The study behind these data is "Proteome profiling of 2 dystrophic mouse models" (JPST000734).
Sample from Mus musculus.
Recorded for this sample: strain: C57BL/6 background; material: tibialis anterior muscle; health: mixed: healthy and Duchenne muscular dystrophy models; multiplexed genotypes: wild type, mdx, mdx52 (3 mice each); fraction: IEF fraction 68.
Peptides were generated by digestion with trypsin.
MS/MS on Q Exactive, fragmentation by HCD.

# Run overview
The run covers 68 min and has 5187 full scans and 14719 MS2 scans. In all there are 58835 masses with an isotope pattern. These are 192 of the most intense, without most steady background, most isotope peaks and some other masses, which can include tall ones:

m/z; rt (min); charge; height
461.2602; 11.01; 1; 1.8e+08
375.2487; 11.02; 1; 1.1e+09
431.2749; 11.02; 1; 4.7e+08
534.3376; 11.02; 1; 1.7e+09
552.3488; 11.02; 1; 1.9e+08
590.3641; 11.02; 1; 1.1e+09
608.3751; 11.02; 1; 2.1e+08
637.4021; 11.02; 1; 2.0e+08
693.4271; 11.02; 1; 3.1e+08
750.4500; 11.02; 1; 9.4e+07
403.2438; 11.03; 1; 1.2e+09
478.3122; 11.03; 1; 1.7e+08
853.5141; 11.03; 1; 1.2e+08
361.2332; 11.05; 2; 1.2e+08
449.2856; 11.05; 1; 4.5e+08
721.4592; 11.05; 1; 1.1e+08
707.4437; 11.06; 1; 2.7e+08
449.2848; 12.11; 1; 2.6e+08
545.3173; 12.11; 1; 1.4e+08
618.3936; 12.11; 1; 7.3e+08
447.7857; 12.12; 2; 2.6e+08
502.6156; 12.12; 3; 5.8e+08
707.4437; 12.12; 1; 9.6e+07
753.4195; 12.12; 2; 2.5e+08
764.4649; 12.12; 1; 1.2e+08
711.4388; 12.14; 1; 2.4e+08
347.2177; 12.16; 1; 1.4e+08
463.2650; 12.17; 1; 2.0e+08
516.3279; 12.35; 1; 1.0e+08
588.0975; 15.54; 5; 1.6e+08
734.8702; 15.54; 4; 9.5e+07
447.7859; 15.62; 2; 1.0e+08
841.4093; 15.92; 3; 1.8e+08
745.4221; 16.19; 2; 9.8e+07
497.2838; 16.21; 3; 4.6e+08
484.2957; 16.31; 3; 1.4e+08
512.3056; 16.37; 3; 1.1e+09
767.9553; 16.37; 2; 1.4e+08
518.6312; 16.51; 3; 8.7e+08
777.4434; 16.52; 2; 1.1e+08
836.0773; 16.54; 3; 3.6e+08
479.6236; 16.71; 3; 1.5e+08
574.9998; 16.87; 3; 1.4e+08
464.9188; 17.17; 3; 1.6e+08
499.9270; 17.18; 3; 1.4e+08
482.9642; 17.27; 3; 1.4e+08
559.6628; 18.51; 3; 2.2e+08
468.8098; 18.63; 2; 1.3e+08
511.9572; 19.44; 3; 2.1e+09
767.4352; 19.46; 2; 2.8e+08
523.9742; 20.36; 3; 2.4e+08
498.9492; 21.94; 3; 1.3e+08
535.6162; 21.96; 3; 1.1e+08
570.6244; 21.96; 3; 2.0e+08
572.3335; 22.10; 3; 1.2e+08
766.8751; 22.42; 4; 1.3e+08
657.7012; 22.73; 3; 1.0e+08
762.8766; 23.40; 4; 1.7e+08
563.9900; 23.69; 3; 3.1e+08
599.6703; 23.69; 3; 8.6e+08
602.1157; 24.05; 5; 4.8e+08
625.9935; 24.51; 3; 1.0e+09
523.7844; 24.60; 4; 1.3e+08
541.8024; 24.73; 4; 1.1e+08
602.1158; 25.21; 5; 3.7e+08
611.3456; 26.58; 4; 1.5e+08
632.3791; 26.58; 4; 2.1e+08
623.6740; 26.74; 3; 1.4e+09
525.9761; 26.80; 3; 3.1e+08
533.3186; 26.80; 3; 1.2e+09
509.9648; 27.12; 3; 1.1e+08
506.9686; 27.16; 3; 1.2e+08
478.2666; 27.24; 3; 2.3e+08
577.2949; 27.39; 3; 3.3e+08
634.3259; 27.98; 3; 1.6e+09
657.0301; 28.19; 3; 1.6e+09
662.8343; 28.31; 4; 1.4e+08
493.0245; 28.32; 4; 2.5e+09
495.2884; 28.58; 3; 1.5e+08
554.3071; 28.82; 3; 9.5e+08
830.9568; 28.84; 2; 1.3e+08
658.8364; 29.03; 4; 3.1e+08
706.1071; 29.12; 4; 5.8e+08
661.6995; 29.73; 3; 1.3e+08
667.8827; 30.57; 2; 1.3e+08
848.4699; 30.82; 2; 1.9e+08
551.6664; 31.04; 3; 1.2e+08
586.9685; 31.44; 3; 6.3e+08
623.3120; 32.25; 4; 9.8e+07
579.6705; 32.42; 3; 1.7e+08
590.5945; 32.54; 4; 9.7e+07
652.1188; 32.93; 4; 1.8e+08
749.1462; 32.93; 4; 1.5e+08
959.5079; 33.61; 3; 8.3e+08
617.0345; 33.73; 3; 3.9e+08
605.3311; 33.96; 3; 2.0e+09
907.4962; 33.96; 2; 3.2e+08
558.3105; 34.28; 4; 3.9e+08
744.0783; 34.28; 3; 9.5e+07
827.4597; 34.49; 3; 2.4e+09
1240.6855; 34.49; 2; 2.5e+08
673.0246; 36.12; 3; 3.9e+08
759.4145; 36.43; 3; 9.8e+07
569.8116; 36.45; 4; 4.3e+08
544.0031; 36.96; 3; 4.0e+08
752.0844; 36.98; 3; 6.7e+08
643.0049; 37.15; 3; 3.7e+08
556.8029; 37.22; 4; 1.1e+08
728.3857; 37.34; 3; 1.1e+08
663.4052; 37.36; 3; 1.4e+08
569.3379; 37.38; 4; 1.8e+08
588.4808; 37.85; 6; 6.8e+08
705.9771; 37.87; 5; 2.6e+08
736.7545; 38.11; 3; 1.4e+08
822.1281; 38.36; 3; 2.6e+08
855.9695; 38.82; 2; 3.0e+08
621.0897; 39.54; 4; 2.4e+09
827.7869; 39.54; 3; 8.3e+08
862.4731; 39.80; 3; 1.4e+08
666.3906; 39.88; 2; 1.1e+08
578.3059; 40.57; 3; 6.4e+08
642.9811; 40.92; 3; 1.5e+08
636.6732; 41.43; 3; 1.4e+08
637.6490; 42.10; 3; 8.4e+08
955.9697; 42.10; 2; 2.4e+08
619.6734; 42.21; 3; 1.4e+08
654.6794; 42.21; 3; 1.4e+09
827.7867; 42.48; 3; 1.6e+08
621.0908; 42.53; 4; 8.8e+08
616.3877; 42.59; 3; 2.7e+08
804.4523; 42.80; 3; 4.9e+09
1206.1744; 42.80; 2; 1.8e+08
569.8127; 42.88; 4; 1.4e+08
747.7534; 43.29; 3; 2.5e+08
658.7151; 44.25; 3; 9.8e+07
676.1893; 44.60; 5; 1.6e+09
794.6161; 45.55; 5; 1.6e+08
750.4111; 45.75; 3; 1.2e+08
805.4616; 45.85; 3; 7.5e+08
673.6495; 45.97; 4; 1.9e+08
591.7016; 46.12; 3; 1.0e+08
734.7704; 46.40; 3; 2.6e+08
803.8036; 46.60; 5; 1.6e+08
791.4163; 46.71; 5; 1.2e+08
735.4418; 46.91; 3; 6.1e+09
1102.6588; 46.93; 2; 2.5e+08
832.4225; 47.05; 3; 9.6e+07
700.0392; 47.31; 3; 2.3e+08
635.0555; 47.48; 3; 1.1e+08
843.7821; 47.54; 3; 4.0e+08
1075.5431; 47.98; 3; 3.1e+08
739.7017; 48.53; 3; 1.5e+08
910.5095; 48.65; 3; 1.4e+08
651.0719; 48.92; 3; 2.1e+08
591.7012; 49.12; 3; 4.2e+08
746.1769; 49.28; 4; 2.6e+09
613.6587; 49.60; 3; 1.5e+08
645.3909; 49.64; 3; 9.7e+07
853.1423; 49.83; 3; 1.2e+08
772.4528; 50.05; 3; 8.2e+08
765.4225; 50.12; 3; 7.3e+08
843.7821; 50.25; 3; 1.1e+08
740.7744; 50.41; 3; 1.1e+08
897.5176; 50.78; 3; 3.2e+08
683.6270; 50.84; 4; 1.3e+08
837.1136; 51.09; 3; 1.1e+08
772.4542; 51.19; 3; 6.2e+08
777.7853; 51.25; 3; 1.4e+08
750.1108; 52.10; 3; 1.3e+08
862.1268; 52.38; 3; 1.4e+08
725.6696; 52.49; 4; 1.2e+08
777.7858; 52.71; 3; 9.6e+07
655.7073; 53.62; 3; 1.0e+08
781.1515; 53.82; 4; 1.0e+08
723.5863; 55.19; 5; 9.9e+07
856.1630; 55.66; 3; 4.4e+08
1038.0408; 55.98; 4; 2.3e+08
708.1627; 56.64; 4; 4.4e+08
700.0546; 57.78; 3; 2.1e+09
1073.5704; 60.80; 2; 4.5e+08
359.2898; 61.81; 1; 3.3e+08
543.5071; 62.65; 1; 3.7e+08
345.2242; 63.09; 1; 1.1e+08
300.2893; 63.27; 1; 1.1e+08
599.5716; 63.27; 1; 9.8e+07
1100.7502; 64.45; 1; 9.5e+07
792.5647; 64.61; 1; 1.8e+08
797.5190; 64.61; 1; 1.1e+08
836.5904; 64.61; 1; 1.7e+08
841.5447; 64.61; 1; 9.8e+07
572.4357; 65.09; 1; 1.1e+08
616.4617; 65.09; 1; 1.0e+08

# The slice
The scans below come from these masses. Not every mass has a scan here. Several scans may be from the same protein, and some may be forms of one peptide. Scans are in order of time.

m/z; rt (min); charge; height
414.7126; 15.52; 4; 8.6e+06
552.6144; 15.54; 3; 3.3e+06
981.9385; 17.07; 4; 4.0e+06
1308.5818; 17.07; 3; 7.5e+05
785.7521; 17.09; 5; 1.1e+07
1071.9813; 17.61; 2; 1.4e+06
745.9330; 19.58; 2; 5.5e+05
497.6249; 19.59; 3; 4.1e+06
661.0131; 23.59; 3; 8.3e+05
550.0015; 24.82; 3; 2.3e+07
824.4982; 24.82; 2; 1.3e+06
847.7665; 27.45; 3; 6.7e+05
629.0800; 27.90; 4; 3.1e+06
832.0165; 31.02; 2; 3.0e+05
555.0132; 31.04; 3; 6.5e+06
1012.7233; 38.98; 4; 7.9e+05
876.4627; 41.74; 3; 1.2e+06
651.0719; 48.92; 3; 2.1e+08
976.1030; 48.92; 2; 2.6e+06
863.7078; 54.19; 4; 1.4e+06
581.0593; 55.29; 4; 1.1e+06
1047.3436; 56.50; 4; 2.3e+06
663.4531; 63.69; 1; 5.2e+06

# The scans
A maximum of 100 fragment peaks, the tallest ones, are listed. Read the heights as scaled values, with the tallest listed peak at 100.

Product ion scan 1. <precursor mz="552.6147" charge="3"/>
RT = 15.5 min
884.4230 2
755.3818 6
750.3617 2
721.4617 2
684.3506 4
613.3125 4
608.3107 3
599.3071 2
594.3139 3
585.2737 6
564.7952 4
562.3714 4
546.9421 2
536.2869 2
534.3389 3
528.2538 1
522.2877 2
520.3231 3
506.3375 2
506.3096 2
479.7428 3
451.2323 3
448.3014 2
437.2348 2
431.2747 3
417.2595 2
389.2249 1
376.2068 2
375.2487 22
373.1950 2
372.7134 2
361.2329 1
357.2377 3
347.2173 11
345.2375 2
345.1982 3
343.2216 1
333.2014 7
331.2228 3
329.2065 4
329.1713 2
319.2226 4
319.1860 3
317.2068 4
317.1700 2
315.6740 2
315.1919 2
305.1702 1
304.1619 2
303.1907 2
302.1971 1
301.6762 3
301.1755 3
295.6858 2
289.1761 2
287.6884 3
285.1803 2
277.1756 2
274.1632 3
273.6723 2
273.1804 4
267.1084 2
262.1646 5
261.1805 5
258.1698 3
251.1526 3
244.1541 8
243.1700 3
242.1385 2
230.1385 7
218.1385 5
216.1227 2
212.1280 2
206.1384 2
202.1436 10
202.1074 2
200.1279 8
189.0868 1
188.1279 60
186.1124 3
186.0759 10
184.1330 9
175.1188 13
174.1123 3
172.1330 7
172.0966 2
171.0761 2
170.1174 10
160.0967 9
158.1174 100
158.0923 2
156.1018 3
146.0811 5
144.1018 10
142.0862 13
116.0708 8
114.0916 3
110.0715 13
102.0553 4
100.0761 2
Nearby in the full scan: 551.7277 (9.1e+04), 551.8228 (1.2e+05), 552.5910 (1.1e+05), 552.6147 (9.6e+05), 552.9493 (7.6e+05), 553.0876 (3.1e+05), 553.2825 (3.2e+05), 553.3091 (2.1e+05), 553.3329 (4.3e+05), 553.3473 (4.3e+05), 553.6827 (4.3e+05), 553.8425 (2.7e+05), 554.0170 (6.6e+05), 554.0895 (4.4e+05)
What each peak is: 175.1188 -> y1 +R | 304.1619 -> y2 +E | 528.2538 -> y4 +SH | 585.2737 -> y5 +G | 755.3818 -> y7 +GL | 884.4230 -> y8 +E | 345.1982 -> b1 +(+229.16)-D | 251.1526 -> b2^2+ +R | 315.6740 -> b3^2+ +E | 451.2323 -> b6^2+ +AAE | 479.7428 -> b7^2+ +G | 536.2869 -> b8^2+ +L | 564.7952 -> b9^2+ +G | 608.3107 -> b10^2+ +S | 158.0923 -> y1-NH3 | 613.3125 -> b3-NH3 | 684.3506 -> b4-NH3 | 599.3071 -> b10-H2O^2+ | 546.9421 -> parent-NH3^3+ | 102.0553 -> imm(E) | 110.0715 -> imm(H)
Call: (+229.16)-DREAAEGLGSHER
Confidence in the match: confident, 99%
Source protein: Calpain-2 catalytic subunit (Capn2, O08529)

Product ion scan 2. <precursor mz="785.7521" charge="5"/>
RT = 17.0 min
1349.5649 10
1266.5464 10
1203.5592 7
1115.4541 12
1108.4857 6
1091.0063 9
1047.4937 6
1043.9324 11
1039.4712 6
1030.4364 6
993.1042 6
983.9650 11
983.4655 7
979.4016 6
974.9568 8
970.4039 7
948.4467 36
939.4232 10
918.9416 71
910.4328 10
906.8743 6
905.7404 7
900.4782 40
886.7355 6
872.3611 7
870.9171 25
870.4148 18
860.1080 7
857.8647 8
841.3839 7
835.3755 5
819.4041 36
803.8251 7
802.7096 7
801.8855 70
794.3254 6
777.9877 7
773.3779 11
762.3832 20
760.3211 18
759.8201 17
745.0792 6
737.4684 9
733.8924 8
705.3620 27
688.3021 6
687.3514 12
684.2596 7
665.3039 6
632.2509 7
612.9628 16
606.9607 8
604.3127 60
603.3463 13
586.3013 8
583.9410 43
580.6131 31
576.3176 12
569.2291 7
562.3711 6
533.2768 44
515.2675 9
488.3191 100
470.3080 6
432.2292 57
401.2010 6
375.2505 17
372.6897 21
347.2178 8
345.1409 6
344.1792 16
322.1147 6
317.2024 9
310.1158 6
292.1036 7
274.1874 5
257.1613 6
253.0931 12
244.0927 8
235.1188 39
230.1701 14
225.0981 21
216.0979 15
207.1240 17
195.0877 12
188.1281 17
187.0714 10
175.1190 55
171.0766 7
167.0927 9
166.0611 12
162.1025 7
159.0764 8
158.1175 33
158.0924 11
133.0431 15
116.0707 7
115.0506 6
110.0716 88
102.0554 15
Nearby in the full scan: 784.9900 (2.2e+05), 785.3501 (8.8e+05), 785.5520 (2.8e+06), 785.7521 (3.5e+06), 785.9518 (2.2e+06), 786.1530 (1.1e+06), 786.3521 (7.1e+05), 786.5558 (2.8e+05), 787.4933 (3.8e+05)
What each peak is: 175.1190 -> y1 +R | 274.1874 -> y2 +V | 488.3191 -> y4 +LT | 603.3463 -> y5 +D | 900.4782 -> y8 +PAE | 773.3779 -> y13^2+ | 801.8855 -> y14^2+ +G | 870.4148 -> y15^2+ +H | 580.6131 -> y15^3+ | 918.9416 -> y16^2+ +P | 612.9628 -> y16^3+ | 983.4655 -> y17^2+ +E | 1047.4937 -> y18^2+ +Q | 1091.0063 -> y19^2+ +S | 317.2024 -> b1 +(+229.16)-S | 432.2292 -> b2 +D | 533.2768 -> b3 +T | 604.3127 -> b4 +A | 705.3620 -> b5 +T | 762.3832 -> b6 +G | 819.4041 -> b7 +G | 948.4467 -> b8 +E | 1108.4857 -> b9 +C(+57.02) | 1266.5464 -> b11 +TG | 759.8201 -> b13^2+ +HD | 979.4016 -> b17^2+ | 1043.9324 -> b18^2+ +E | 158.0924 -> y1-NH3 | 257.1613 -> y2-NH3 | 470.3080 -> y4-H2O | 910.4328 -> y16-NH3^2+ | 974.9568 -> y17-NH3^2+ | 515.2675 -> b3-H2O | 586.3013 -> b4-H2O | 687.3514 -> b5-H2O | 794.3254 -> b14-H2O^2+ | 970.4039 -> b17-H2O^2+ | 576.3176 -> a4 | 115.0506 -> int. GG | 159.0764 -> int. TG | 167.0927 -> int. GH-CO | 187.0714 -> int. GE | 195.0877 -> int. GH | 207.1240 -> int. PH-CO | 216.0979 -> int. SQ | 225.0981 -> int. SH | 235.1188 -> int. PH | 244.0927 -> int. GGE | 253.0931 -> int. HD | 310.1158 -> int. GHD | 345.1409 -> int. SQE | 102.0554 -> imm(E) | 110.0716 -> imm(H) | 133.0431 -> imm(C(cam)) | 230.1701 -> intact tag | 760.3211 -> b13^2+ M+1 | 870.9171 -> y15^2+ M+1 | 983.9650 -> y17^2+ M+1
Call: (+229.16)-SDTATGGEC(+57.02)TGHDSHSQEPHGC(+57.02)SNQRPAEDLTVR as its M+2 isotope
Confidence in the match: confident, 99%
Source protein: UBX domain-containing protein 4 (Ubxn4, Q8VCH8)

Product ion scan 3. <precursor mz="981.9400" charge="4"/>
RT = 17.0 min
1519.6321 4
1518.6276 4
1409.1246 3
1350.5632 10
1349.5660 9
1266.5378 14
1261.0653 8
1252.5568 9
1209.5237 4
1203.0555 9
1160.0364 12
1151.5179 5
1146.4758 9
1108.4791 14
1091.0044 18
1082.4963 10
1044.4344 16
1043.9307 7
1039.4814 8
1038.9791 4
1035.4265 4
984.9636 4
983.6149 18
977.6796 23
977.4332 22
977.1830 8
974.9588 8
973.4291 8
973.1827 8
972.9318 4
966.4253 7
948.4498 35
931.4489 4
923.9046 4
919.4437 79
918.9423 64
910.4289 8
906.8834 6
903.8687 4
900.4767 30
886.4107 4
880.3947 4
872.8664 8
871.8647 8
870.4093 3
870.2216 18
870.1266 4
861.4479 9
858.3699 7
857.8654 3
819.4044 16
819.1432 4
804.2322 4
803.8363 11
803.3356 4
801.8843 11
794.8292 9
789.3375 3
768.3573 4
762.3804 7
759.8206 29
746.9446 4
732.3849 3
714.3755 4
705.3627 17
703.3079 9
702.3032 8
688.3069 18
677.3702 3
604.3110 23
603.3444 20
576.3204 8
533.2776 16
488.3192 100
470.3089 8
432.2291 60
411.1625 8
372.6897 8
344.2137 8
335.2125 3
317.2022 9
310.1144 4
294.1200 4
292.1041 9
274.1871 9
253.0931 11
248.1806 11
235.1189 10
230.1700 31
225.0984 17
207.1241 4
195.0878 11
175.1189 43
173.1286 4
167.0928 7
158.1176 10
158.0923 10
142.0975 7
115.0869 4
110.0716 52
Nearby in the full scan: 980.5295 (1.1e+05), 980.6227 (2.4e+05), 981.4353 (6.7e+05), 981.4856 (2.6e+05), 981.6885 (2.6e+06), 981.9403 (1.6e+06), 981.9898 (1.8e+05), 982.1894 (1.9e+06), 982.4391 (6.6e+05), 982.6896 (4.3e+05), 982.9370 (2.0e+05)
What each peak is: 175.1189 -> y1 +R | 274.1871 -> y2 +V | 488.3192 -> y4 +LT | 603.3444 -> y5 +D | 732.3849 -> y6 +E | 900.4767 -> y8 +PA | 801.8843 -> y14^2+ | 870.4093 -> y15^2+ +H | 918.9423 -> y16^2+ +P | 1091.0044 -> y19^2+ +SQE | 1203.0555 -> y21^2+ +SH | 886.4107 -> y23^3+ +HD | 317.2022 -> b1 +(+229.16)-S | 432.2291 -> b2 +D | 533.2776 -> b3 +T | 604.3110 -> b4 +A | 705.3627 -> b5 +T | 762.3804 -> b6 +G | 819.4044 -> b7 +G | 948.4498 -> b8 +E | 1108.4791 -> b9 +C(+57.02) | 1209.5237 -> b10 +T | 1266.5378 -> b11 +G | 702.3032 -> b12^2+ +H | 1518.6276 -> b13 +D | 759.8206 -> b13^2+ | 803.3356 -> b14^2+ +S | 871.8647 -> b15^2+ +H | 1043.9307 -> b18^2+ +SQE | 158.0923 -> y1-NH3 | 470.3089 -> y4-H2O | 714.3755 -> y6-H2O | 910.4289 -> y16-NH3^2+ | 974.9588 -> y17-NH3^2+ | 1038.9791 -> y18-NH3^2+ | 1082.4963 -> y19-NH3^2+ | 1035.4265 -> b18-NH3^2+ | 576.3204 -> a4 | 677.3702 -> a5 | 977.1830 -> parent-NH3^4+ | 167.0928 -> int. GH-CO | 195.0878 -> int. GH | 207.1241 -> int. PH-CO | 225.0984 -> int. SH | 235.1189 -> int. PH | 253.0931 -> int. HD | 310.1144 -> int. GHD | 411.1625 -> int. TGHD | 110.0716 -> imm(H) | 230.1700 -> intact tag | 803.8363 -> b14^2+ M+1 | 919.4437 -> y16^2+ M+1 | 977.4332 -> parent-NH3^4+ M+1 | 977.6796 -> parent-NH3^4+ M+2 | 1039.4814 -> y18-NH3^2+ M+1 | 1044.4344 -> b18^2+ M+1 | 1519.6321 -> b13 M+1
Call: (+229.16)-SDTATGGEC(+57.02)TGHDSHSQEPHGC(+57.02)SNQRPAEDLTVR as its M+2 isotope
Confidence in the match: confident, 99%
Source protein: UBX domain-containing protein 4 (Ubxn4, Q8VCH8)

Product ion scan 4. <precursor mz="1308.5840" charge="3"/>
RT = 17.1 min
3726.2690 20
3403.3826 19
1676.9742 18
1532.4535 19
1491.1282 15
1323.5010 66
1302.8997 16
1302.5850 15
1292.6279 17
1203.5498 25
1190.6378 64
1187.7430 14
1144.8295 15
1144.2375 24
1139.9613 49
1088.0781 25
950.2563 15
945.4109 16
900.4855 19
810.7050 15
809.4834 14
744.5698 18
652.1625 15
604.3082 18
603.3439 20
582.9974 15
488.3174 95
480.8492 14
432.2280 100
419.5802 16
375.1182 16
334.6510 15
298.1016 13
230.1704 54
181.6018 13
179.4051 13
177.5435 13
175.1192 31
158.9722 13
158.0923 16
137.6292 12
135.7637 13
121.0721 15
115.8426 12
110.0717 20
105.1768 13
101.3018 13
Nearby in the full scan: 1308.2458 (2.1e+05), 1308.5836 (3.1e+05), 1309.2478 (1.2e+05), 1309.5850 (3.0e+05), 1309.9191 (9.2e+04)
What each peak is: 175.1192 -> y1 +R | 488.3174 -> y4 +LTV | 603.3439 -> y5 +D | 900.4855 -> y8 +PAE | 432.2280 -> b2 +(+229.16)-SD | 604.3082 -> b4 +TA | 158.0923 -> y1-NH3 | 1302.5850 -> parent-NH3^3+ | 110.0717 -> imm(H) | 230.1704 -> intact tag
Call: (+229.16)-SDTATGGEC(+57.02)TGHDSHSQEPHGC(+57.02)SNQRPAEDLTVR as its M+1 isotope
Confidence in the match: possible, 55%
Other possibilities: another sequence or form - possible, 45%
Source protein: UBX domain-containing protein 4 (Ubxn4, Q8VCH8), if the peptide is right

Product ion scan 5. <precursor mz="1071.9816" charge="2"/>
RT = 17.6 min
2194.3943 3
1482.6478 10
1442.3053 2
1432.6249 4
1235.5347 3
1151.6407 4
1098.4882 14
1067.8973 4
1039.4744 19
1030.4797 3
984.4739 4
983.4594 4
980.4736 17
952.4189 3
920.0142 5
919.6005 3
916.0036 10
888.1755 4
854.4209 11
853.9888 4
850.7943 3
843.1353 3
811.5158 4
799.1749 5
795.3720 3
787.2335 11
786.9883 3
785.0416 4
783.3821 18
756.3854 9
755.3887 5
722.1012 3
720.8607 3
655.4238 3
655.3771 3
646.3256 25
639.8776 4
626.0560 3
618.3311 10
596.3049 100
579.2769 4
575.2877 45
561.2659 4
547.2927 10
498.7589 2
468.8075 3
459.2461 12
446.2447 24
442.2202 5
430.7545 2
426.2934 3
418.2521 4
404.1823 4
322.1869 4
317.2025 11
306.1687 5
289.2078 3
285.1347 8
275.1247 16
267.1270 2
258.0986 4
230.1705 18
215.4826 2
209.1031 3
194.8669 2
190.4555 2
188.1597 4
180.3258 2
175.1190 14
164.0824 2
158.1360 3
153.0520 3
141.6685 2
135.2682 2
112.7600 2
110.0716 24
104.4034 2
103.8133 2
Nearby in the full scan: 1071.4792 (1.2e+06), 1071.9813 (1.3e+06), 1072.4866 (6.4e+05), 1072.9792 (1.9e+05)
What each peak is: 175.1190 -> y1 +R | 322.1869 -> y2 +F | 459.2461 -> y3 +H | 596.3049 -> y4 +H | 317.2025 -> b1 +(+229.16)-S | 446.2447 -> b2 +E | 575.2877 -> b3 +E | 646.3256 -> b4 +A | 783.3821 -> b5 +H | 854.4209 -> b6 +A | 983.4594 -> b7 +E | 1098.4882 -> b8 +D | 442.2202 -> y3-NH3 | 579.2769 -> y4-NH3 | 980.4736 -> y8-CH4SO | 1482.6478 -> b12-CH4SO | 289.2078 -> a1 | 418.2521 -> a2 | 547.2927 -> a3 | 618.3311 -> a4 | 755.3887 -> a5 | 1039.4744 -> parent-CH4SO^2+ | 209.1031 -> int. AH | 275.1247 -> int. HH | 285.1347 -> int. HF | 110.0716 -> imm(H) | 230.1705 -> intact tag | 756.3854 -> a5 M+1
Call: (+229.16)-SEEAHAEDSVM(+15.99)DHHFR as its M+1 isotope
Confidence in the match: confident, 99%
Source protein: SERPINE1 mRNA-binding protein 1 (Serbp1, Q9CY58)

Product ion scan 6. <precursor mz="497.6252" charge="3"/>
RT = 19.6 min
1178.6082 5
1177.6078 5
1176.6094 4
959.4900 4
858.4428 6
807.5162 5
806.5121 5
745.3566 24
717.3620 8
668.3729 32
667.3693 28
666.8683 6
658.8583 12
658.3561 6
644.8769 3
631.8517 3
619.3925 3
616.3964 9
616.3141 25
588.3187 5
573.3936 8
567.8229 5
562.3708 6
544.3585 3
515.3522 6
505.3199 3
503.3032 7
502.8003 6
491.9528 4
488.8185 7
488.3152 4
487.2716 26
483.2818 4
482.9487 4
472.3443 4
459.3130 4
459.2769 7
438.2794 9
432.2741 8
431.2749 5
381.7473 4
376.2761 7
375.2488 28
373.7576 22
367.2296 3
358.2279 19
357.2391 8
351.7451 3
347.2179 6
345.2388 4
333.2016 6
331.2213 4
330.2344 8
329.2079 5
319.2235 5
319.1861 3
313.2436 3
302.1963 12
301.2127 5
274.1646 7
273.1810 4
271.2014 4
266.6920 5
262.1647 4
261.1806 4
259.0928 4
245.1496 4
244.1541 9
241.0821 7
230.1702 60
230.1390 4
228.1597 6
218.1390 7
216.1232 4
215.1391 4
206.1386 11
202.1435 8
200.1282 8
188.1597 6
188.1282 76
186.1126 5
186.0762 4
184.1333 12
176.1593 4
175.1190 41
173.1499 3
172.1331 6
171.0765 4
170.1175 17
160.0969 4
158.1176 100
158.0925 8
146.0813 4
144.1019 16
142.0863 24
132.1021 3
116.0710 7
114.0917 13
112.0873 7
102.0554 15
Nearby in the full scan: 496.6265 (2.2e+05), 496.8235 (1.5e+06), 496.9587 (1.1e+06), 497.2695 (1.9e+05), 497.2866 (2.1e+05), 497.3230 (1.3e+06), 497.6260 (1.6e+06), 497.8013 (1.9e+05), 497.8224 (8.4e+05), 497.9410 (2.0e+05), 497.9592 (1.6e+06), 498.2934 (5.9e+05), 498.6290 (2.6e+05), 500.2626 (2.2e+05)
What each peak is: 175.1190 -> y1 +R | 266.6920 -> y2^2+ +K(+229.16) | 373.7576 -> y4^2+ +LT | 438.2794 -> y5^2+ +E | 502.8003 -> y6^2+ +E | 358.2279 -> b1 +(+229.16)-Q | 487.2716 -> b2 +E | 616.3141 -> b3 +E | 745.3566 -> b4 +E | 858.4428 -> b5 +L | 959.4900 -> b6 +T | 158.0925 -> y1-NH3 | 515.3522 -> y2-NH3 | 616.3964 -> y3-NH3 | 330.2344 -> a1 | 459.2769 -> a2 | 588.3187 -> a3 | 717.3620 -> a4 | 491.9528 -> parent-NH3^3+ | 102.0554 -> imm(E) | 112.0873 -> imm(R-NH3) | 230.1702 -> intact tag | 503.3032 -> y6^2+ M+1
Call: (+229.16)-QEEELTK(+229.16)R
Confidence in the match: confident, 99%
Source protein: UBX domain-containing protein 4 (Ubxn4, Q8VCH8)

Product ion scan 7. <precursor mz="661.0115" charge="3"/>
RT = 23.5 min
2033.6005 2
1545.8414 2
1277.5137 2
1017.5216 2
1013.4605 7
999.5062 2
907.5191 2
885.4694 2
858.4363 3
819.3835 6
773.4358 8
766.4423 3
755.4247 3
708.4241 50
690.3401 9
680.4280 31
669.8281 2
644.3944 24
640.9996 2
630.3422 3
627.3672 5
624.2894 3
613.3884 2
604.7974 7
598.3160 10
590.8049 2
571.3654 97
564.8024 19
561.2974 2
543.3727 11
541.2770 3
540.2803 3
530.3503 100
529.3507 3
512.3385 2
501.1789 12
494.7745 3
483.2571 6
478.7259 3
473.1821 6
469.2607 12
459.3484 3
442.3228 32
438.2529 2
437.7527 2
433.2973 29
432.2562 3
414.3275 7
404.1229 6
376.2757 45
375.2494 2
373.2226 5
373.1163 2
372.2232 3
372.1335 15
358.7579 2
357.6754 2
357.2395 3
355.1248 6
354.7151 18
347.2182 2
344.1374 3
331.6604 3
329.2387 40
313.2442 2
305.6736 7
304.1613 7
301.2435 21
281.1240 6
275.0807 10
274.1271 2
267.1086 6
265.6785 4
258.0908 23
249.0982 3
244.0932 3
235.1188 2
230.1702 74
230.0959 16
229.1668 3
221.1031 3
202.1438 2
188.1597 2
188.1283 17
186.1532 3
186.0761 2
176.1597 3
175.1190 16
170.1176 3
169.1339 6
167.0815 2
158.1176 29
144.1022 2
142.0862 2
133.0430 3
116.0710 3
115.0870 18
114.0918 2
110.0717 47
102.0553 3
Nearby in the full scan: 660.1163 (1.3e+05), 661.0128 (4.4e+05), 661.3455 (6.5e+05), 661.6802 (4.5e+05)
What each peak is: 376.2757 -> y1 +K(+229.16) | 433.2973 -> y2 +G | 530.3503 -> y3 +P | 265.6785 -> y3^2+ | 644.3944 -> y4 +N | 773.4358 -> y5 +E | 329.2387 -> b1 +(+229.16)-V | 442.3228 -> b2 +I | 571.3654 -> b3 +E | 708.4241 -> b4 +H | 354.7151 -> b4^2+ | 483.2571 -> b6^2+ +PC(+57.02) | 540.2803 -> b7^2+ +N | 604.7974 -> b8^2+ +E | 512.3385 -> y3-H2O | 627.3672 -> y4-NH3 | 755.4247 -> y5-H2O | 301.2435 -> a1 | 414.3275 -> a2 | 543.3727 -> a3 | 680.4280 -> a4 | 230.0959 -> int. PC(+57.02)-CO | 235.1188 -> int. HP | 244.0932 -> int. NE | 249.0982 -> int. EH-H2O | 258.0908 -> int. PC(+57.02) | 267.1086 -> int. EH | 275.0807 -> int. C(+57.02)N | 372.1335 -> int. PC(+57.02)N | 404.1229 -> int. C(+57.02)NE | 501.1789 -> int. PC(+57.02)NE | 102.0553 -> imm(E) | 110.0717 -> imm(H) | 133.0430 -> imm(C(cam)) | 230.1702 -> intact tag
Call: (+229.16)-VIEHPC(+57.02)NEENPGK(+229.16)
Confidence in the match: confident, 99%
Source protein: Rho GTPase-activating protein 24 (Arhgap24, Q8C4V1)

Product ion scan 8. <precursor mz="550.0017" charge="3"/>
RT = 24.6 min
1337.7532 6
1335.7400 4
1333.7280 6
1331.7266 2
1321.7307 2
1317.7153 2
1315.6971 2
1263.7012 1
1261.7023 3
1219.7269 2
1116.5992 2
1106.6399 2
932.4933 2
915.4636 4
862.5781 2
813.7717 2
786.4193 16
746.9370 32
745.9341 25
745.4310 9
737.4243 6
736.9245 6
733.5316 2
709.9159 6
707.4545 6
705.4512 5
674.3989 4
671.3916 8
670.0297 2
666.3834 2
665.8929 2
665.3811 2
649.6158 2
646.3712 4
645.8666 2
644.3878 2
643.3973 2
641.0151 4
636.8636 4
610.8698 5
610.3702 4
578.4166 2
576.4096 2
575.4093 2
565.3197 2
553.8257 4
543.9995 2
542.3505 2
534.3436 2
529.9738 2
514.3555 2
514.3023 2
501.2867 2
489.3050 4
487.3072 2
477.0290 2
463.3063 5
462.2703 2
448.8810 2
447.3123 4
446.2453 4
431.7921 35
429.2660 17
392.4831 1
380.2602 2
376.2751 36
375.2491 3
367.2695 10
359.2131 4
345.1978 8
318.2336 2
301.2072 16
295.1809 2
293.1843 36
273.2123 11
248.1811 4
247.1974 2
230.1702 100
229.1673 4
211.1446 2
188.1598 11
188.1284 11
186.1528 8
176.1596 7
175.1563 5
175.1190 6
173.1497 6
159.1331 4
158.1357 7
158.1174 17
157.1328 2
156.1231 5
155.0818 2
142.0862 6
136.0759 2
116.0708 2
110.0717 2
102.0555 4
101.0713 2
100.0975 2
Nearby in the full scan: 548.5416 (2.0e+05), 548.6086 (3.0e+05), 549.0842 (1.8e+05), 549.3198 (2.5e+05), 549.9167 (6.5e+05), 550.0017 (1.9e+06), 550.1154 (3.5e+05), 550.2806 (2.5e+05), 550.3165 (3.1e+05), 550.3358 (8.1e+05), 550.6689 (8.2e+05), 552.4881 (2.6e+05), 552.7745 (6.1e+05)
What each peak is: 376.2751 -> y1 +K(+229.16) | 733.5316 -> y2 +K(+229.16) | 367.2695 -> y2^2+ | 862.5781 -> y3 +E | 431.7921 -> y3^2+ | 489.3050 -> y4^2+ +N(+0.98) | 1106.6399 -> y5 +E | 553.8257 -> y5^2+ | 1219.7269 -> y6 +L | 610.3702 -> y6^2+ | 674.3989 -> y7^2+ +Q | 301.2072 -> b1 +(+229.16)-A | 429.2660 -> b2 +Q | 542.3505 -> b3 +L | 671.3916 -> b4 +E | 786.4193 -> b5 +N(+0.98) | 915.4636 -> b6 +E | 636.8636 -> b7^2+ +K(+229.16) | 273.2123 -> a1 | 514.3555 -> a3 | 643.3973 -> a4 | 543.9995 -> parent-H2O^3+ | 101.0713 -> imm(Q) | 102.0555 -> imm(E) | 230.1702 -> intact tag | 610.8698 -> y6^2+ M+1
Call: (+229.16)-AQLEN(+0.98)EK(+229.16)K(+229.16)
Confidence in the match: confident, 99%
Source protein: Radixin (Rdx, P26043)

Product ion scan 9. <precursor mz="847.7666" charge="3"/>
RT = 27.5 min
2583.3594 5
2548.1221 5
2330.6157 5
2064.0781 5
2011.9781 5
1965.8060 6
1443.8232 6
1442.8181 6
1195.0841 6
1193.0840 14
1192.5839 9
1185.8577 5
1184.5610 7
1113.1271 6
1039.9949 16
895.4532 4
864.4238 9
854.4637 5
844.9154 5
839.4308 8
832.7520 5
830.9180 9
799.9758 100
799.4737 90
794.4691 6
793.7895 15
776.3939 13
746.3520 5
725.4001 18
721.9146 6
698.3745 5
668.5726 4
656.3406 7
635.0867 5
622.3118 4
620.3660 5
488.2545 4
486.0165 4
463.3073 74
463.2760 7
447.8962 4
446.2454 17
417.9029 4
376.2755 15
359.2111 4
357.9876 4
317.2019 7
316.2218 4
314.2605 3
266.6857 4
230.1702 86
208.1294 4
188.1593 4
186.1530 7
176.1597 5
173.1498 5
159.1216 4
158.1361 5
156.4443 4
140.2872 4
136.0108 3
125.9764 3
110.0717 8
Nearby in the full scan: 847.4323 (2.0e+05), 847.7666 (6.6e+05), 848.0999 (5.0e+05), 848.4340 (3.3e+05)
What each peak is: 376.2755 -> y1 +K(+229.16) | 463.3073 -> y2 +S | 725.4001 -> y4 +FD | 317.2019 -> b1 +(+229.16)-S | 446.2454 -> b2 +E | 746.3520 -> b5 +NGE | 776.3939 -> b9^2+ | 844.9154 -> b10^2+ +H | 1039.9949 -> b13^2+ +QFD | 839.4308 -> y9-NH3^2+ | 110.0717 -> imm(H) | 230.1702 -> intact tag
Call: (+229.16)-SENGETW(+31.99)K(+229.16)EHQFDSK(+229.16)
Confidence in the match: probable, 85%
Other possibilities: another sequence or form - unlikely, 15%
Source protein: Ankyrin-3 (Ank3, G5E8K5)

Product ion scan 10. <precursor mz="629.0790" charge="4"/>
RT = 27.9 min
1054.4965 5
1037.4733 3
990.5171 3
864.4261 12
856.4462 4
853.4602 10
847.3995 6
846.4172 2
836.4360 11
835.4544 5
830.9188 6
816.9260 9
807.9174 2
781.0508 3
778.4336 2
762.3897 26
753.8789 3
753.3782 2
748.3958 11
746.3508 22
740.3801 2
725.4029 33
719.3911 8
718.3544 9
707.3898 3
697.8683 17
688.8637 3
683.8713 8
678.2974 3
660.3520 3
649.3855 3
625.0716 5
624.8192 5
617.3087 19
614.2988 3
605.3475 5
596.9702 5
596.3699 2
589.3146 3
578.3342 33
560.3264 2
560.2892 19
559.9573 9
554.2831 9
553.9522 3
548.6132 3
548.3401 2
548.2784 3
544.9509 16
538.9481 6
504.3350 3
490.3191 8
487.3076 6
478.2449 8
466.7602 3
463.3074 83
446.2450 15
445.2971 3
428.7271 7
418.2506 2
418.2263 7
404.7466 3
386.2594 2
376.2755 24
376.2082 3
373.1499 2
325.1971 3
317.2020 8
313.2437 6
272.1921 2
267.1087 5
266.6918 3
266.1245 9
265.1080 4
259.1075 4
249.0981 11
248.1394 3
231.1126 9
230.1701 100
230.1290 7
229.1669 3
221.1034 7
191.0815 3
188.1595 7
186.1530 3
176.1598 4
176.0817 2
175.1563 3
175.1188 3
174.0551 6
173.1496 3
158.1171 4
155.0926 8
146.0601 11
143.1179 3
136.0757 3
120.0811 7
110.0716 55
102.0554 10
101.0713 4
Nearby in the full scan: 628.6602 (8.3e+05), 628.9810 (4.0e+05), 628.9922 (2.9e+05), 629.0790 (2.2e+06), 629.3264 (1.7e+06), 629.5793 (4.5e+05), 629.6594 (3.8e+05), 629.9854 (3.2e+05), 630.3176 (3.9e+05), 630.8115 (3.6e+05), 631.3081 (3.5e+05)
Against scan 9, this peptide measures about 27.99 Da lighter. Shared peaks include that scan's b1, b2, b5, y1, y2 and y4. Shifted by that mass, divided by the ion's charge: scan 9's b9^2+ to 762.3897, b10^2+ to 830.9188.
What each peak is: 376.2755 -> y1 +K(+229.16) | 463.3074 -> y2 +S | 578.3342 -> y3 +D | 725.4029 -> y4 +F | 853.4602 -> y5 +Q | 990.5171 -> y6 +H | 317.2020 -> b1 +(+229.16)-S | 446.2450 -> b2 +E | 560.2892 -> b3 +N | 617.3087 -> b4 +G | 746.3508 -> b5 +E | 847.3995 -> b6 +T | 1037.4733 -> b7 +W(+3.99) | 697.8683 -> b8^2+ +K(+229.16) | 762.3897 -> b9^2+ +E | 830.9188 -> b10^2+ +H | 554.2831 -> b10^3+ | 596.9702 -> b11^3+ +Q | 445.2971 -> y2-H2O | 560.3264 -> y3-H2O | 707.3898 -> y4-H2O | 835.4544 -> y5-H2O | 836.4360 -> y5-NH3 | 418.2263 -> y5-H2O^2+ | 688.8637 -> b8-H2O^2+ | 753.3782 -> b9-H2O^2+ | 753.8789 -> b9-NH3^2+ | 418.2506 -> a2 | 589.3146 -> a4 | 718.3544 -> a5 | 624.8192 -> parent-NH3^4+ | 249.0981 -> int. EH-H2O | 266.1245 -> int. HQ | 267.1087 -> int. EH | 487.3076 -> int. K(+229.16)E | 548.3401 -> int. W(+3.99)K(+229.16) | 649.3855 -> int. TW(+3.99)K(+229.16) | 778.4336 -> int. ETW(+3.99)K(+229.16) | 101.0713 -> imm(Q) | 102.0554 -> imm(E) | 110.0716 -> imm(H) | 120.0811 -> imm(F) | 230.1701 -> intact tag | 625.0716 -> parent-NH3^4+ M+1
Call: (+229.16)-SENGETW(+3.99)K(+229.16)EHQFDSK(+229.16)
Confidence in the match: probable, 90%
Source protein: Ankyrin-3 (Ank3, G5E8K5)

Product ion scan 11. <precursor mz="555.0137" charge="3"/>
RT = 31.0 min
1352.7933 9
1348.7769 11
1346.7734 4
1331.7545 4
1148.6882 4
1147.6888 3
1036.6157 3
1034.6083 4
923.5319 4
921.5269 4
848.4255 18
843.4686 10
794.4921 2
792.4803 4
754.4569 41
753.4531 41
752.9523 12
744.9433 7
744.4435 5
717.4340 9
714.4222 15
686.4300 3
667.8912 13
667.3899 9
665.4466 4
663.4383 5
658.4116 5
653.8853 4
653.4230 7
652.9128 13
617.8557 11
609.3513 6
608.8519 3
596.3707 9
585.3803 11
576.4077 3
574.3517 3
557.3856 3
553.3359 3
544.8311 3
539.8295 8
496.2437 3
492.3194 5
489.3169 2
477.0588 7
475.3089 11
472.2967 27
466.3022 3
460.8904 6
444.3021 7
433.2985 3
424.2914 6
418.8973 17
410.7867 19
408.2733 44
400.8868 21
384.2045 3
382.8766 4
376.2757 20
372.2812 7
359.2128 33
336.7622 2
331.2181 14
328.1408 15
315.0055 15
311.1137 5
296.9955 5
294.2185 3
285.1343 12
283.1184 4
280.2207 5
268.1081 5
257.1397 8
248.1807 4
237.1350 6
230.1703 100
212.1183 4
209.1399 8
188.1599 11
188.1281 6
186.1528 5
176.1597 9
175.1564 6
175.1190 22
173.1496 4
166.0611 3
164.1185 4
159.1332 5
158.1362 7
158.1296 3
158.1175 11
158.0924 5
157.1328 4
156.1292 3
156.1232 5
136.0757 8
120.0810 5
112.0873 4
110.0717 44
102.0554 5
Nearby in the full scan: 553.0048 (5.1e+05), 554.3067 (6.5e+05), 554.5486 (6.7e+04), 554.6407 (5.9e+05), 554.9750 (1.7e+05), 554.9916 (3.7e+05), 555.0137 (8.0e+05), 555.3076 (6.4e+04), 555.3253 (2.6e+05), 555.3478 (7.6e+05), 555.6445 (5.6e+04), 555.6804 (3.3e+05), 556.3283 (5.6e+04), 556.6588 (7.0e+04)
What each peak is: 376.2757 -> y1 +K(+229.16) | 410.7867 -> y3^2+ +SK(+229.16) | 475.3089 -> y4^2+ +E | 539.8295 -> y5^2+ +E | 596.3707 -> y6^2+ +I | 652.9128 -> y7^2+ +L | 359.2128 -> b1 +(+229.16)-E | 472.2967 -> b2 +L | 585.3803 -> b3 +I | 714.4222 -> b4 +E | 843.4686 -> b5 +E | 466.3022 -> y4-H2O^2+ | 331.2181 -> a1 | 444.3021 -> a2 | 557.3856 -> a3 | 686.4300 -> a4 | 102.0554 -> imm(E) | 230.1703 -> intact tag
Call: (+229.16)-ELIEESK(+229.16)K(+229.16)
Confidence in the match: confident, 98%
Source protein: G-patch domain and KOW motifs-containing protein (Gpkow, Q56A08)

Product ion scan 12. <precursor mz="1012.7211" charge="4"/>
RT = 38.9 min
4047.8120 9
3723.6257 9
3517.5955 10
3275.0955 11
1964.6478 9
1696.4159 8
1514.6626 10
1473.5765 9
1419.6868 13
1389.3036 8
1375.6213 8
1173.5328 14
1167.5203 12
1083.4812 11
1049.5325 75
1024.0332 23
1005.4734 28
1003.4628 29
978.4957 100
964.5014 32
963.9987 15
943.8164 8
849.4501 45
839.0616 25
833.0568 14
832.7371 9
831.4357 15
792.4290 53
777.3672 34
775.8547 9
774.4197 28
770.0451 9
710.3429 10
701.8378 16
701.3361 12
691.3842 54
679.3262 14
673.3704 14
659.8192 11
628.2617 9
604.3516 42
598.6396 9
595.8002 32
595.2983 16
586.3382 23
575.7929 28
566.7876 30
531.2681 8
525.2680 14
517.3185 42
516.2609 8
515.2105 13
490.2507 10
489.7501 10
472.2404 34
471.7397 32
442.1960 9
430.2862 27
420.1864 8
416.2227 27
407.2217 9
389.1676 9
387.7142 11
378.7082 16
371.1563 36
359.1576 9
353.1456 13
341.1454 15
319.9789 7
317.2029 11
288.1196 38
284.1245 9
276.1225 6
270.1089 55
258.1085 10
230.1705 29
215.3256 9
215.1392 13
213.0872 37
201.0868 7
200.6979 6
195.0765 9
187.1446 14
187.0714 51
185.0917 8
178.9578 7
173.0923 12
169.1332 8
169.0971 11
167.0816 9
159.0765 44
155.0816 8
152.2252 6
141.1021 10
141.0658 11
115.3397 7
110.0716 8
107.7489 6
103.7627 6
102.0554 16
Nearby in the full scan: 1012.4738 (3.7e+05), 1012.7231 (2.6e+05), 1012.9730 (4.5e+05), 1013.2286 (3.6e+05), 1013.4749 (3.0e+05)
What each peak is: 777.3672 -> y7 | 1003.4628 -> y9 +PE | 317.2029 -> b1 +(+229.16)-S | 430.2862 -> b2 +L | 517.3185 -> b3 +S | 604.3516 -> b4 +S | 691.3842 -> b5 +S | 792.4290 -> b6 +T | 849.4501 -> b7 +G | 978.4957 -> b8 +E | 1049.5325 -> b9 +A | 1173.5328 -> y11-CH4SO | 586.3382 -> b4-H2O | 673.3704 -> b5-H2O | 774.4197 -> b6-H2O | 831.4357 -> b7-H2O | 1419.6868 -> b13-H2O | 258.1085 -> int. GEA | 270.1089 -> int. TGE-H2O | 284.1245 -> int. PEG | 288.1196 -> int. TGE | 359.1576 -> int. TGEA | 389.1676 -> int. TGET | 515.2105 -> int. PSSAGD | 102.0554 -> imm(E) | 110.0716 -> imm(H) | 230.1705 -> intact tag
Call: (+229.16)-SLSSSTGEATGETLVPAPSSAGDHGHFSM(+15.99)PEGQGLC(+57.02)SR as its M+1 isotope
Confidence in the match: likely, 70%
Other possibilities: (+229.16)-SLSSSTGEATGETLVP(+15.99)APSSAGDHGHFSMPEGQGLC(+57.02)SR as its M+1 isotope - unlikely, 5%; (+229.16)-SLSSSTGEATGETLVPAP(+15.99)SSAGDHGHFSMPEGQGLC(+57.02)SR as its M+1 isotope - unlikely, 5%; another sequence or form - unlikely, 20%
Localization is not certain.
Source protein: Alpha-protein kinase 2 (Alpk2, Q91ZB0)

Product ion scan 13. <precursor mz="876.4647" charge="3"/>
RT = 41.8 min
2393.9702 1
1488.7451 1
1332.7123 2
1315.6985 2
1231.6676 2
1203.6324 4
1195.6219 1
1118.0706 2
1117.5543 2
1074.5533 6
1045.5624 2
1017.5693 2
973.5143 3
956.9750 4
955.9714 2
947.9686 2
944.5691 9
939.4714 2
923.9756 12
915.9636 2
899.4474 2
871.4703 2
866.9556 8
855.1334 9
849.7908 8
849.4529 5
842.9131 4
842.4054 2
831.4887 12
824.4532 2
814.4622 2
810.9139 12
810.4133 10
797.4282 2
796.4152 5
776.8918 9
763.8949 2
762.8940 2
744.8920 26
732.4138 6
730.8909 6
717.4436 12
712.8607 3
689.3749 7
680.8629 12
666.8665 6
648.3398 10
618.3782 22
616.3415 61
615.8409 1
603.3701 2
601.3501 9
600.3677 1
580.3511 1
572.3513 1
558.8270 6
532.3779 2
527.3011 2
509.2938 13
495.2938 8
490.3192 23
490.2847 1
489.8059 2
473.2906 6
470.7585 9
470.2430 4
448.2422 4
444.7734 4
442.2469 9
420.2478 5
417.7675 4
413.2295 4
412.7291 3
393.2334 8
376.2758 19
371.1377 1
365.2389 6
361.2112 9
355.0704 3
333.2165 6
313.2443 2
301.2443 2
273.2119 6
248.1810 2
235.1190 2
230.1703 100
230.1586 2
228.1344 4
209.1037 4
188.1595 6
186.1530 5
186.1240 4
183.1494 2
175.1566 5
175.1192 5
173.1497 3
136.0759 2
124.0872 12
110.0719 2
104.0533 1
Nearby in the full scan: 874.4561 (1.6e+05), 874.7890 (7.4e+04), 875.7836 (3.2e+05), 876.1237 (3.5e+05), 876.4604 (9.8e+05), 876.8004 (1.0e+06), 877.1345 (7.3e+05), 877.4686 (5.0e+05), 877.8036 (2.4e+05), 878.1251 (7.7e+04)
What each peak is: 376.2758 -> y1 +K(+229.16) | 490.3192 -> y2 +N | 618.3782 -> y3 +Q | 717.4436 -> y4 +V | 831.4887 -> y5 +N | 944.5691 -> y6 +L | 1332.7123 -> y9 +EQM | 666.8665 -> y9^2+ | 361.2112 -> b1 +(+229.16)-M | 448.2422 -> b2 +S | 648.3398 -> b7^2+ | 712.8607 -> b8^2+ +E | 776.8918 -> b9^2+ +Q | 842.4054 -> b10^2+ +M | 955.9714 -> b12^2+ +LN | 473.2906 -> y2-NH3 | 600.3677 -> y3-H2O | 601.3501 -> y3-NH3 | 814.4622 -> y5-NH3 | 1315.6985 -> y9-NH3 | 1231.6676 -> b7-CH4SO | 1117.5543 -> b15-H2O^2+ | 333.2165 -> a1 | 420.2478 -> a2 | 855.1334 -> parent-CH4SO^3+ | 104.0533 -> imm(M) | 230.1703 -> intact tag | 842.9131 -> b10^2+ M+1
Call: (+229.16)-MSM(+15.99)K(+229.16)EVDEQMLNVQNK(+229.16)
Confidence in the match: confident, 99%
Source protein: Tubulin beta-4B chain (Tubb4b, P68372) (or a close relative)

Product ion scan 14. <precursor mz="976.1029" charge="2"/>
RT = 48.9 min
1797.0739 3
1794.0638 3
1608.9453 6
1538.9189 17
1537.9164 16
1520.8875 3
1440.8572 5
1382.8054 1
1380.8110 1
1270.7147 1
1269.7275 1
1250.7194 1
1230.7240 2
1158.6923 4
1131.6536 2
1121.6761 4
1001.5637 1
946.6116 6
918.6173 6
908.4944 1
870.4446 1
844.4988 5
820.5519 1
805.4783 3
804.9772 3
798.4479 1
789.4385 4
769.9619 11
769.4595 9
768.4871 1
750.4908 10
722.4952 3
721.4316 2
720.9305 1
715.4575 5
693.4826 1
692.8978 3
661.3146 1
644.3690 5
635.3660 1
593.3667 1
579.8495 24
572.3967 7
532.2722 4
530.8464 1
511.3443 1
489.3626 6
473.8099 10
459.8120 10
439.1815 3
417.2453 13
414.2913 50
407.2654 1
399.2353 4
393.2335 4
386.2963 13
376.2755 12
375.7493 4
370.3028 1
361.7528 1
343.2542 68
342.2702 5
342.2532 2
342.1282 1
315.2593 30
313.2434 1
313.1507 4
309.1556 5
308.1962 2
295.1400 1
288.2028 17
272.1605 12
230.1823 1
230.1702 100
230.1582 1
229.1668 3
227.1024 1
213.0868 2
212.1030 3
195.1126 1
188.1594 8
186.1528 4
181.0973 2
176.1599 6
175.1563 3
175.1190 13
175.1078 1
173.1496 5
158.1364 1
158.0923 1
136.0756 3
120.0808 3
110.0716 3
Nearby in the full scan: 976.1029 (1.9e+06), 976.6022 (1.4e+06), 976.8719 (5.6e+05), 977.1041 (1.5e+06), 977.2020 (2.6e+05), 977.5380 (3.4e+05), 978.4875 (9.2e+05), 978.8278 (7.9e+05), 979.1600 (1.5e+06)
What each peak is: 175.1190 -> y1 +R | 288.2028 -> y2 +I | 417.2453 -> y3 +E | 532.2722 -> y4 +D | 661.3146 -> y5 +E | 1131.6536 -> y7 +IK(+229.16) | 1230.7240 -> y8 +V | 1440.8572 -> y10 +PL | 720.9305 -> y10^2+ | 1537.9164 -> y11 +P | 769.4595 -> y11^2+ | 1608.9453 -> y12 +A | 804.9772 -> y12^2+ | 343.2542 -> b1 +(+229.16)-L | 414.2913 -> b2 +A | 511.3443 -> b3 +P | 820.5519 -> b6 +PLV | 158.0923 -> y1-NH3 | 399.2353 -> y3-H2O | 1520.8875 -> y11-NH3 | 315.2593 -> a1 | 386.2963 -> a2 | 195.1126 -> int. PP | 308.1962 -> int. PPL | 407.2654 -> int. PPLV | 230.1702 -> intact tag | 721.4316 -> y10^2+ M+1 | 769.9619 -> y11^2+ M+1 | 805.4783 -> y12^2+ M+1 | 1538.9189 -> y11 M+1
Call: (+229.16)-LAPPLVIK(+229.16)EDEIR
Confidence in the match: confident, 99%
Source protein: Ornithine aminotransferase, mitochondrial (Oat, P29758)

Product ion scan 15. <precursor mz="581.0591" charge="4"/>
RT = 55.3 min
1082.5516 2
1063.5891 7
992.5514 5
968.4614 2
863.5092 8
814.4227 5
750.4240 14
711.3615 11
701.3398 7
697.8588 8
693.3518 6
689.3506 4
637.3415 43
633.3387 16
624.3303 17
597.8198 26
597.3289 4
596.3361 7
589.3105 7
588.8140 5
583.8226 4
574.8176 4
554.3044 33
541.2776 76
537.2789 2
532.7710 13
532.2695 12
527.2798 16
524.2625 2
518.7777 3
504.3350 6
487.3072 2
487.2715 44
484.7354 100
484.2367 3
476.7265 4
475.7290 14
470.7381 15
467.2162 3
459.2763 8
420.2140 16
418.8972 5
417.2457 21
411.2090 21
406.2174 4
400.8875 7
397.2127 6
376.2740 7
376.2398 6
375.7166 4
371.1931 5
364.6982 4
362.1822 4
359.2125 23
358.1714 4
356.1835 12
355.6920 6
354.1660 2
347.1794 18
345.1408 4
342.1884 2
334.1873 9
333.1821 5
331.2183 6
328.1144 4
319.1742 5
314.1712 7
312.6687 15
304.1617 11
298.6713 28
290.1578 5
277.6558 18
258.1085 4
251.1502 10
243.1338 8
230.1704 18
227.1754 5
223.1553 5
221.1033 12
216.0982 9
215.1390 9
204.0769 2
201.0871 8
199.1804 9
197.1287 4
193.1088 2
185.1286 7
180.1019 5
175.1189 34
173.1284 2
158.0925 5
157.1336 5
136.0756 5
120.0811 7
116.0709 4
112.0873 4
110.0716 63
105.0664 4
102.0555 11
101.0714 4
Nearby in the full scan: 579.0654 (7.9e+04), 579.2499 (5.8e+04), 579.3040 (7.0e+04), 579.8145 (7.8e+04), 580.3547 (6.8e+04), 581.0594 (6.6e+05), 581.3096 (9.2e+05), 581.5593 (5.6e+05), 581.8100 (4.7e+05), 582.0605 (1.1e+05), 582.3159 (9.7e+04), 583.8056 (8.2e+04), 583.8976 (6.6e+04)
What each peak is: 175.1189 -> y1 +R | 304.1617 -> y2 +E | 417.2457 -> y3 +L | 554.3044 -> y4 +H | 277.6558 -> y4^2+ | 701.3398 -> y5 +M(+15.99) | 814.4227 -> y6 +L | 359.2125 -> b1 +(+229.16)-E | 487.2715 -> b2 +Q | 624.3303 -> b3 +H | 312.6687 -> b3^2+ | 711.3615 -> b4 +S | 356.1835 -> b4^2+ | 420.2140 -> b5^2+ +Q | 968.4614 -> b6 +E | 484.7354 -> b6^2+ | 541.2776 -> b7^2+ +L | 597.8198 -> b8^2+ +L | 633.3387 -> b9^2+ +A | 697.8588 -> b10^2+ +E | 158.0925 -> y1-NH3 | 537.2789 -> y4-NH3 | 637.3415 -> y5-CH4SO | 750.4240 -> y6-CH4SO | 863.5092 -> y7-CH4SO | 992.5514 -> y8-CH4SO | 1063.5891 -> y9-CH4SO | 693.3518 -> b4-H2O | 347.1794 -> b4-H2O^2+ | 411.2090 -> b5-H2O^2+ | 475.7290 -> b6-H2O^2+ | 532.2695 -> b7-H2O^2+ | 588.8140 -> b8-H2O^2+ | 589.3105 -> b8-NH3^2+ | 689.3506 -> b10-NH3^2+ | 331.2183 -> a1 | 459.2763 -> a2 | 596.3361 -> a3 | 157.1336 -> int. LA-CO | 185.1286 -> int. LA | 199.1804 -> int. LL-CO | 201.0871 -> int. AE | 215.1390 -> int. EL-CO | 216.0982 -> int. SQ | 223.1553 -> int. HL-CO | 227.1754 -> int. LL | 243.1338 -> int. EL | 251.1502 -> int. HL | 258.1085 -> int. QE | 314.1712 -> int. LAE | 345.1408 -> int. SQE | 371.1931 -> int. QEL | 101.0714 -> imm(Q) | 102.0555 -> imm(E) | 110.0716 -> imm(H) | 112.0873 -> imm(R-NH3) | 230.1704 -> intact tag | 532.7710 -> b7-H2O^2+ M+1
Call: (+229.16)-EQHSQELLAELLM(+15.99)HLER
Confidence in the match: confident, 99%
Source protein: FAST kinase domain-containing protein 4 (Tbrg4, Q91YM4)

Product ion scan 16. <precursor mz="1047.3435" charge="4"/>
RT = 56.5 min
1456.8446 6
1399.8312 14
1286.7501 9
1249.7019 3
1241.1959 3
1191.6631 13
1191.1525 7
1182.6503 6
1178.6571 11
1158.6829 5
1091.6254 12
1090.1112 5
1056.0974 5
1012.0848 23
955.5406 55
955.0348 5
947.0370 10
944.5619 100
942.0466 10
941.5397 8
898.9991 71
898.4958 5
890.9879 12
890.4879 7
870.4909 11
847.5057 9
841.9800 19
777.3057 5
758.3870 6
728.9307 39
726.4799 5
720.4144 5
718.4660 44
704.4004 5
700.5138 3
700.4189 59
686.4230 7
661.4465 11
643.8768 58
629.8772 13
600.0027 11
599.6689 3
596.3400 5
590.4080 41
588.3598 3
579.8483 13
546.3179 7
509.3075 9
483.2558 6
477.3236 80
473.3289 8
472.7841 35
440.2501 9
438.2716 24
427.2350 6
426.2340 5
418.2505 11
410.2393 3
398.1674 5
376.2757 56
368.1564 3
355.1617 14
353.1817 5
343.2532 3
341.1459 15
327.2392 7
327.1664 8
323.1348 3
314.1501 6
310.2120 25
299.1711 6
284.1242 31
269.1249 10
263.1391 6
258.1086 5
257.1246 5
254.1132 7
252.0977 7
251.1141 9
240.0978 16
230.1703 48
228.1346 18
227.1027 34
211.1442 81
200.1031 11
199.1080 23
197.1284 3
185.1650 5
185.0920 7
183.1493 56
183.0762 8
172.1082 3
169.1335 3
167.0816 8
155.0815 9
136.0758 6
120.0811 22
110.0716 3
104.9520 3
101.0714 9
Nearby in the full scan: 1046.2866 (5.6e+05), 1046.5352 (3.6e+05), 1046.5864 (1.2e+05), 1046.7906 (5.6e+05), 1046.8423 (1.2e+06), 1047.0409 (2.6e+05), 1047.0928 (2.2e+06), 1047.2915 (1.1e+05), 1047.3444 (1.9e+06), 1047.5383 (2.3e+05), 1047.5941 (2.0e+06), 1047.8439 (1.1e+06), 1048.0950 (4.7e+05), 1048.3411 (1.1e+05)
What each peak is: 376.2757 -> y1 +K(+229.16) | 477.3236 -> y2 +T | 590.4080 -> y3 +L | 661.4465 -> y4 +A | 718.4660 -> y5 +G | 847.5057 -> y6 +E | 944.5619 -> y7 +P | 472.7841 -> y7^2+ | 1091.6254 -> y8 +F | 546.3179 -> y8^2+ | 1178.6571 -> y9 +S | 1249.7019 -> y10 +A | 343.2532 -> b1 +(+229.16)-I | 700.5138 -> b2 +K(+229.16) | 1158.6829 -> b6 | 579.8483 -> b6^2+ | 1286.7501 -> b7 +Q | 643.8768 -> b7^2+ | 1399.8312 -> b8 +I | 700.4189 -> b8^2+ | 1456.8446 -> b9 +G | 728.9307 -> b9^2+ | 841.9800 -> b11^2+ +PE | 870.4909 -> b12^2+ +G | 898.9991 -> b13^2+ +G | 955.5406 -> b14^2+ +I | 1012.0848 -> b15^2+ +L | 720.4144 -> b9-NH3^2+ | 890.4879 -> b13-NH3^2+ | 1090.1112 -> b17-H2O^2+ | 1191.1525 -> b19-H2O^2+ | 155.0815 -> int. GP | 169.1335 -> int. VP-CO | 172.1082 -> int. QA-CO | 183.1493 -> int. PL-CO | 197.1284 -> int. VP | 199.1080 -> int. PE-CO | 200.1031 -> int. QA | 211.1442 -> int. PL | 227.1027 -> int. PE | 228.1346 -> int. VQ | 240.0978 -> int. QE-H2O | 258.1086 -> int. QE | 284.1242 -> int. GPE | 299.1711 -> int. QIG | 310.2120 -> int. VPL | 341.1459 -> int. GPEG | 355.1617 -> int. PEGA | 438.2716 -> int. PLVQ | 509.3075 -> int. PLVQA | 596.3400 -> int. PLVQAS | 101.0714 -> imm(Q) | 120.0811 -> imm(F) | 230.1703 -> intact tag | 890.9879 -> b13-NH3^2+ M+1 | 1191.6631 -> b19-H2O^2+ M+1
Call: (+229.16)-IK(+229.16)QESNQIGPEGGILSSTTVPLVQASFPEGALTK(+229.16) as its M+2 isotope
Confidence in the match: confident, 98%
Source protein: Ankyrin-3 (Ank3, G5E8K5)

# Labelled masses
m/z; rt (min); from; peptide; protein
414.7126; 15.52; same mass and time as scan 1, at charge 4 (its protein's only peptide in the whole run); (+229.16)-DREAAEGLGSHER; Capn2 (rests on one peptide)
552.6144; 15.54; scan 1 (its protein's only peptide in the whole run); (+229.16)-DREAAEGLGSHER; Capn2 (rests on one peptide)
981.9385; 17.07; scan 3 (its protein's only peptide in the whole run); (+229.16)-SDTATGGEC(+57.02)TGHDSHSQEPHGC(+57.02)SNQRPAEDLTVR as its M+2 isotope; Ubxn4 (rests on one peptide)
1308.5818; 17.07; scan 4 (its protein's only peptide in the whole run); (+229.16)-SDTATGGEC(+57.02)TGHDSHSQEPHGC(+57.02)SNQRPAEDLTVR as its M+1 isotope (uncertain); Ubxn4, if the peptide is right (rests on one peptide)
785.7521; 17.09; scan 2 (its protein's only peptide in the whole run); (+229.16)-SDTATGGEC(+57.02)TGHDSHSQEPHGC(+57.02)SNQRPAEDLTVR as its M+2 isotope; Ubxn4 (rests on one peptide)
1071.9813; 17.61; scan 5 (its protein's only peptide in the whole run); (+229.16)-SEEAHAEDSVM(+15.99)DHHFR as its M+1 isotope; Serbp1 (rests on one peptide)
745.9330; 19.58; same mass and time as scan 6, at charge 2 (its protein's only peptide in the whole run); (+229.16)-QEEELTK(+229.16)R; Ubxn4 (rests on one peptide)
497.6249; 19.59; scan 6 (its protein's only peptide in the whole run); (+229.16)-QEEELTK(+229.16)R; Ubxn4 (rests on one peptide)
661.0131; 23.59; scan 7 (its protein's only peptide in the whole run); (+229.16)-VIEHPC(+57.02)NEENPGK(+229.16); Arhgap24 (rests on one peptide)
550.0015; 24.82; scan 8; (+229.16)-AQLEN(+0.98)EK(+229.16)K(+229.16); Rdx
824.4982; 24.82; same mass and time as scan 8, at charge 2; (+229.16)-AQLEN(+0.98)EK(+229.16)K(+229.16); Rdx
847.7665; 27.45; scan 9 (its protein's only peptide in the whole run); (+229.16)-SENGETW(+31.99)K(+229.16)EHQFDSK(+229.16); Ank3 (rests on one peptide)
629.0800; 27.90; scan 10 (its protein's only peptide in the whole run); (+229.16)-SENGETW(+3.99)K(+229.16)EHQFDSK(+229.16); Ank3 (rests on one peptide)
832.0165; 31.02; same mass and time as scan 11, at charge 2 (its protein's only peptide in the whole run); (+229.16)-ELIEESK(+229.16)K(+229.16); Gpkow (rests on one peptide)
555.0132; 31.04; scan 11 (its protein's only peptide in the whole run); (+229.16)-ELIEESK(+229.16)K(+229.16); Gpkow (rests on one peptide)
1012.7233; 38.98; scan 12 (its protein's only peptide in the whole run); (+229.16)-SLSSSTGEATGETLVPAPSSAGDHGHFSM(+15.99)PEGQGLC(+57.02)SR as its M+1 isotope (site uncertain); Alpk2 (rests on one peptide)
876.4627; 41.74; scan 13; (+229.16)-MSM(+15.99)K(+229.16)EVDEQMLNVQNK(+229.16); Tubb4b (or a close relative)
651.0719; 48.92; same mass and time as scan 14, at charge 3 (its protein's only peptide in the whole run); (+229.16)-LAPPLVIK(+229.16)EDEIR; Oat (rests on one peptide)
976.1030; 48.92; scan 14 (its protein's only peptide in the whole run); (+229.16)-LAPPLVIK(+229.16)EDEIR; Oat (rests on one peptide)
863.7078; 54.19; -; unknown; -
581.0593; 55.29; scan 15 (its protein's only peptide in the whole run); (+229.16)-EQHSQELLAELLM(+15.99)HLER; Tbrg4 (rests on one peptide)
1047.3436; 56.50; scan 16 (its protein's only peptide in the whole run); (+229.16)-IK(+229.16)QESNQIGPEGGILSSTTVPLVQASFPEGALTK(+229.16) as its M+2 isotope; Ank3 (rests on one peptide)
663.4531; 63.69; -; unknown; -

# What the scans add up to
- Scans 2, 3 and 6: 2 peptides of UBX domain-containing protein 4 (Ubxn4, Q8VCH8). These scans cover residues 164-197 and 241-248 of its 506 residues. Scan 4 may belong here too.
- Scans 9, 10 and 16: 2 peptides of Ankyrin-3 (Ank3, G5E8K5). These scans cover residues 1083-1097 and 1141-1174 of its 1961 residues.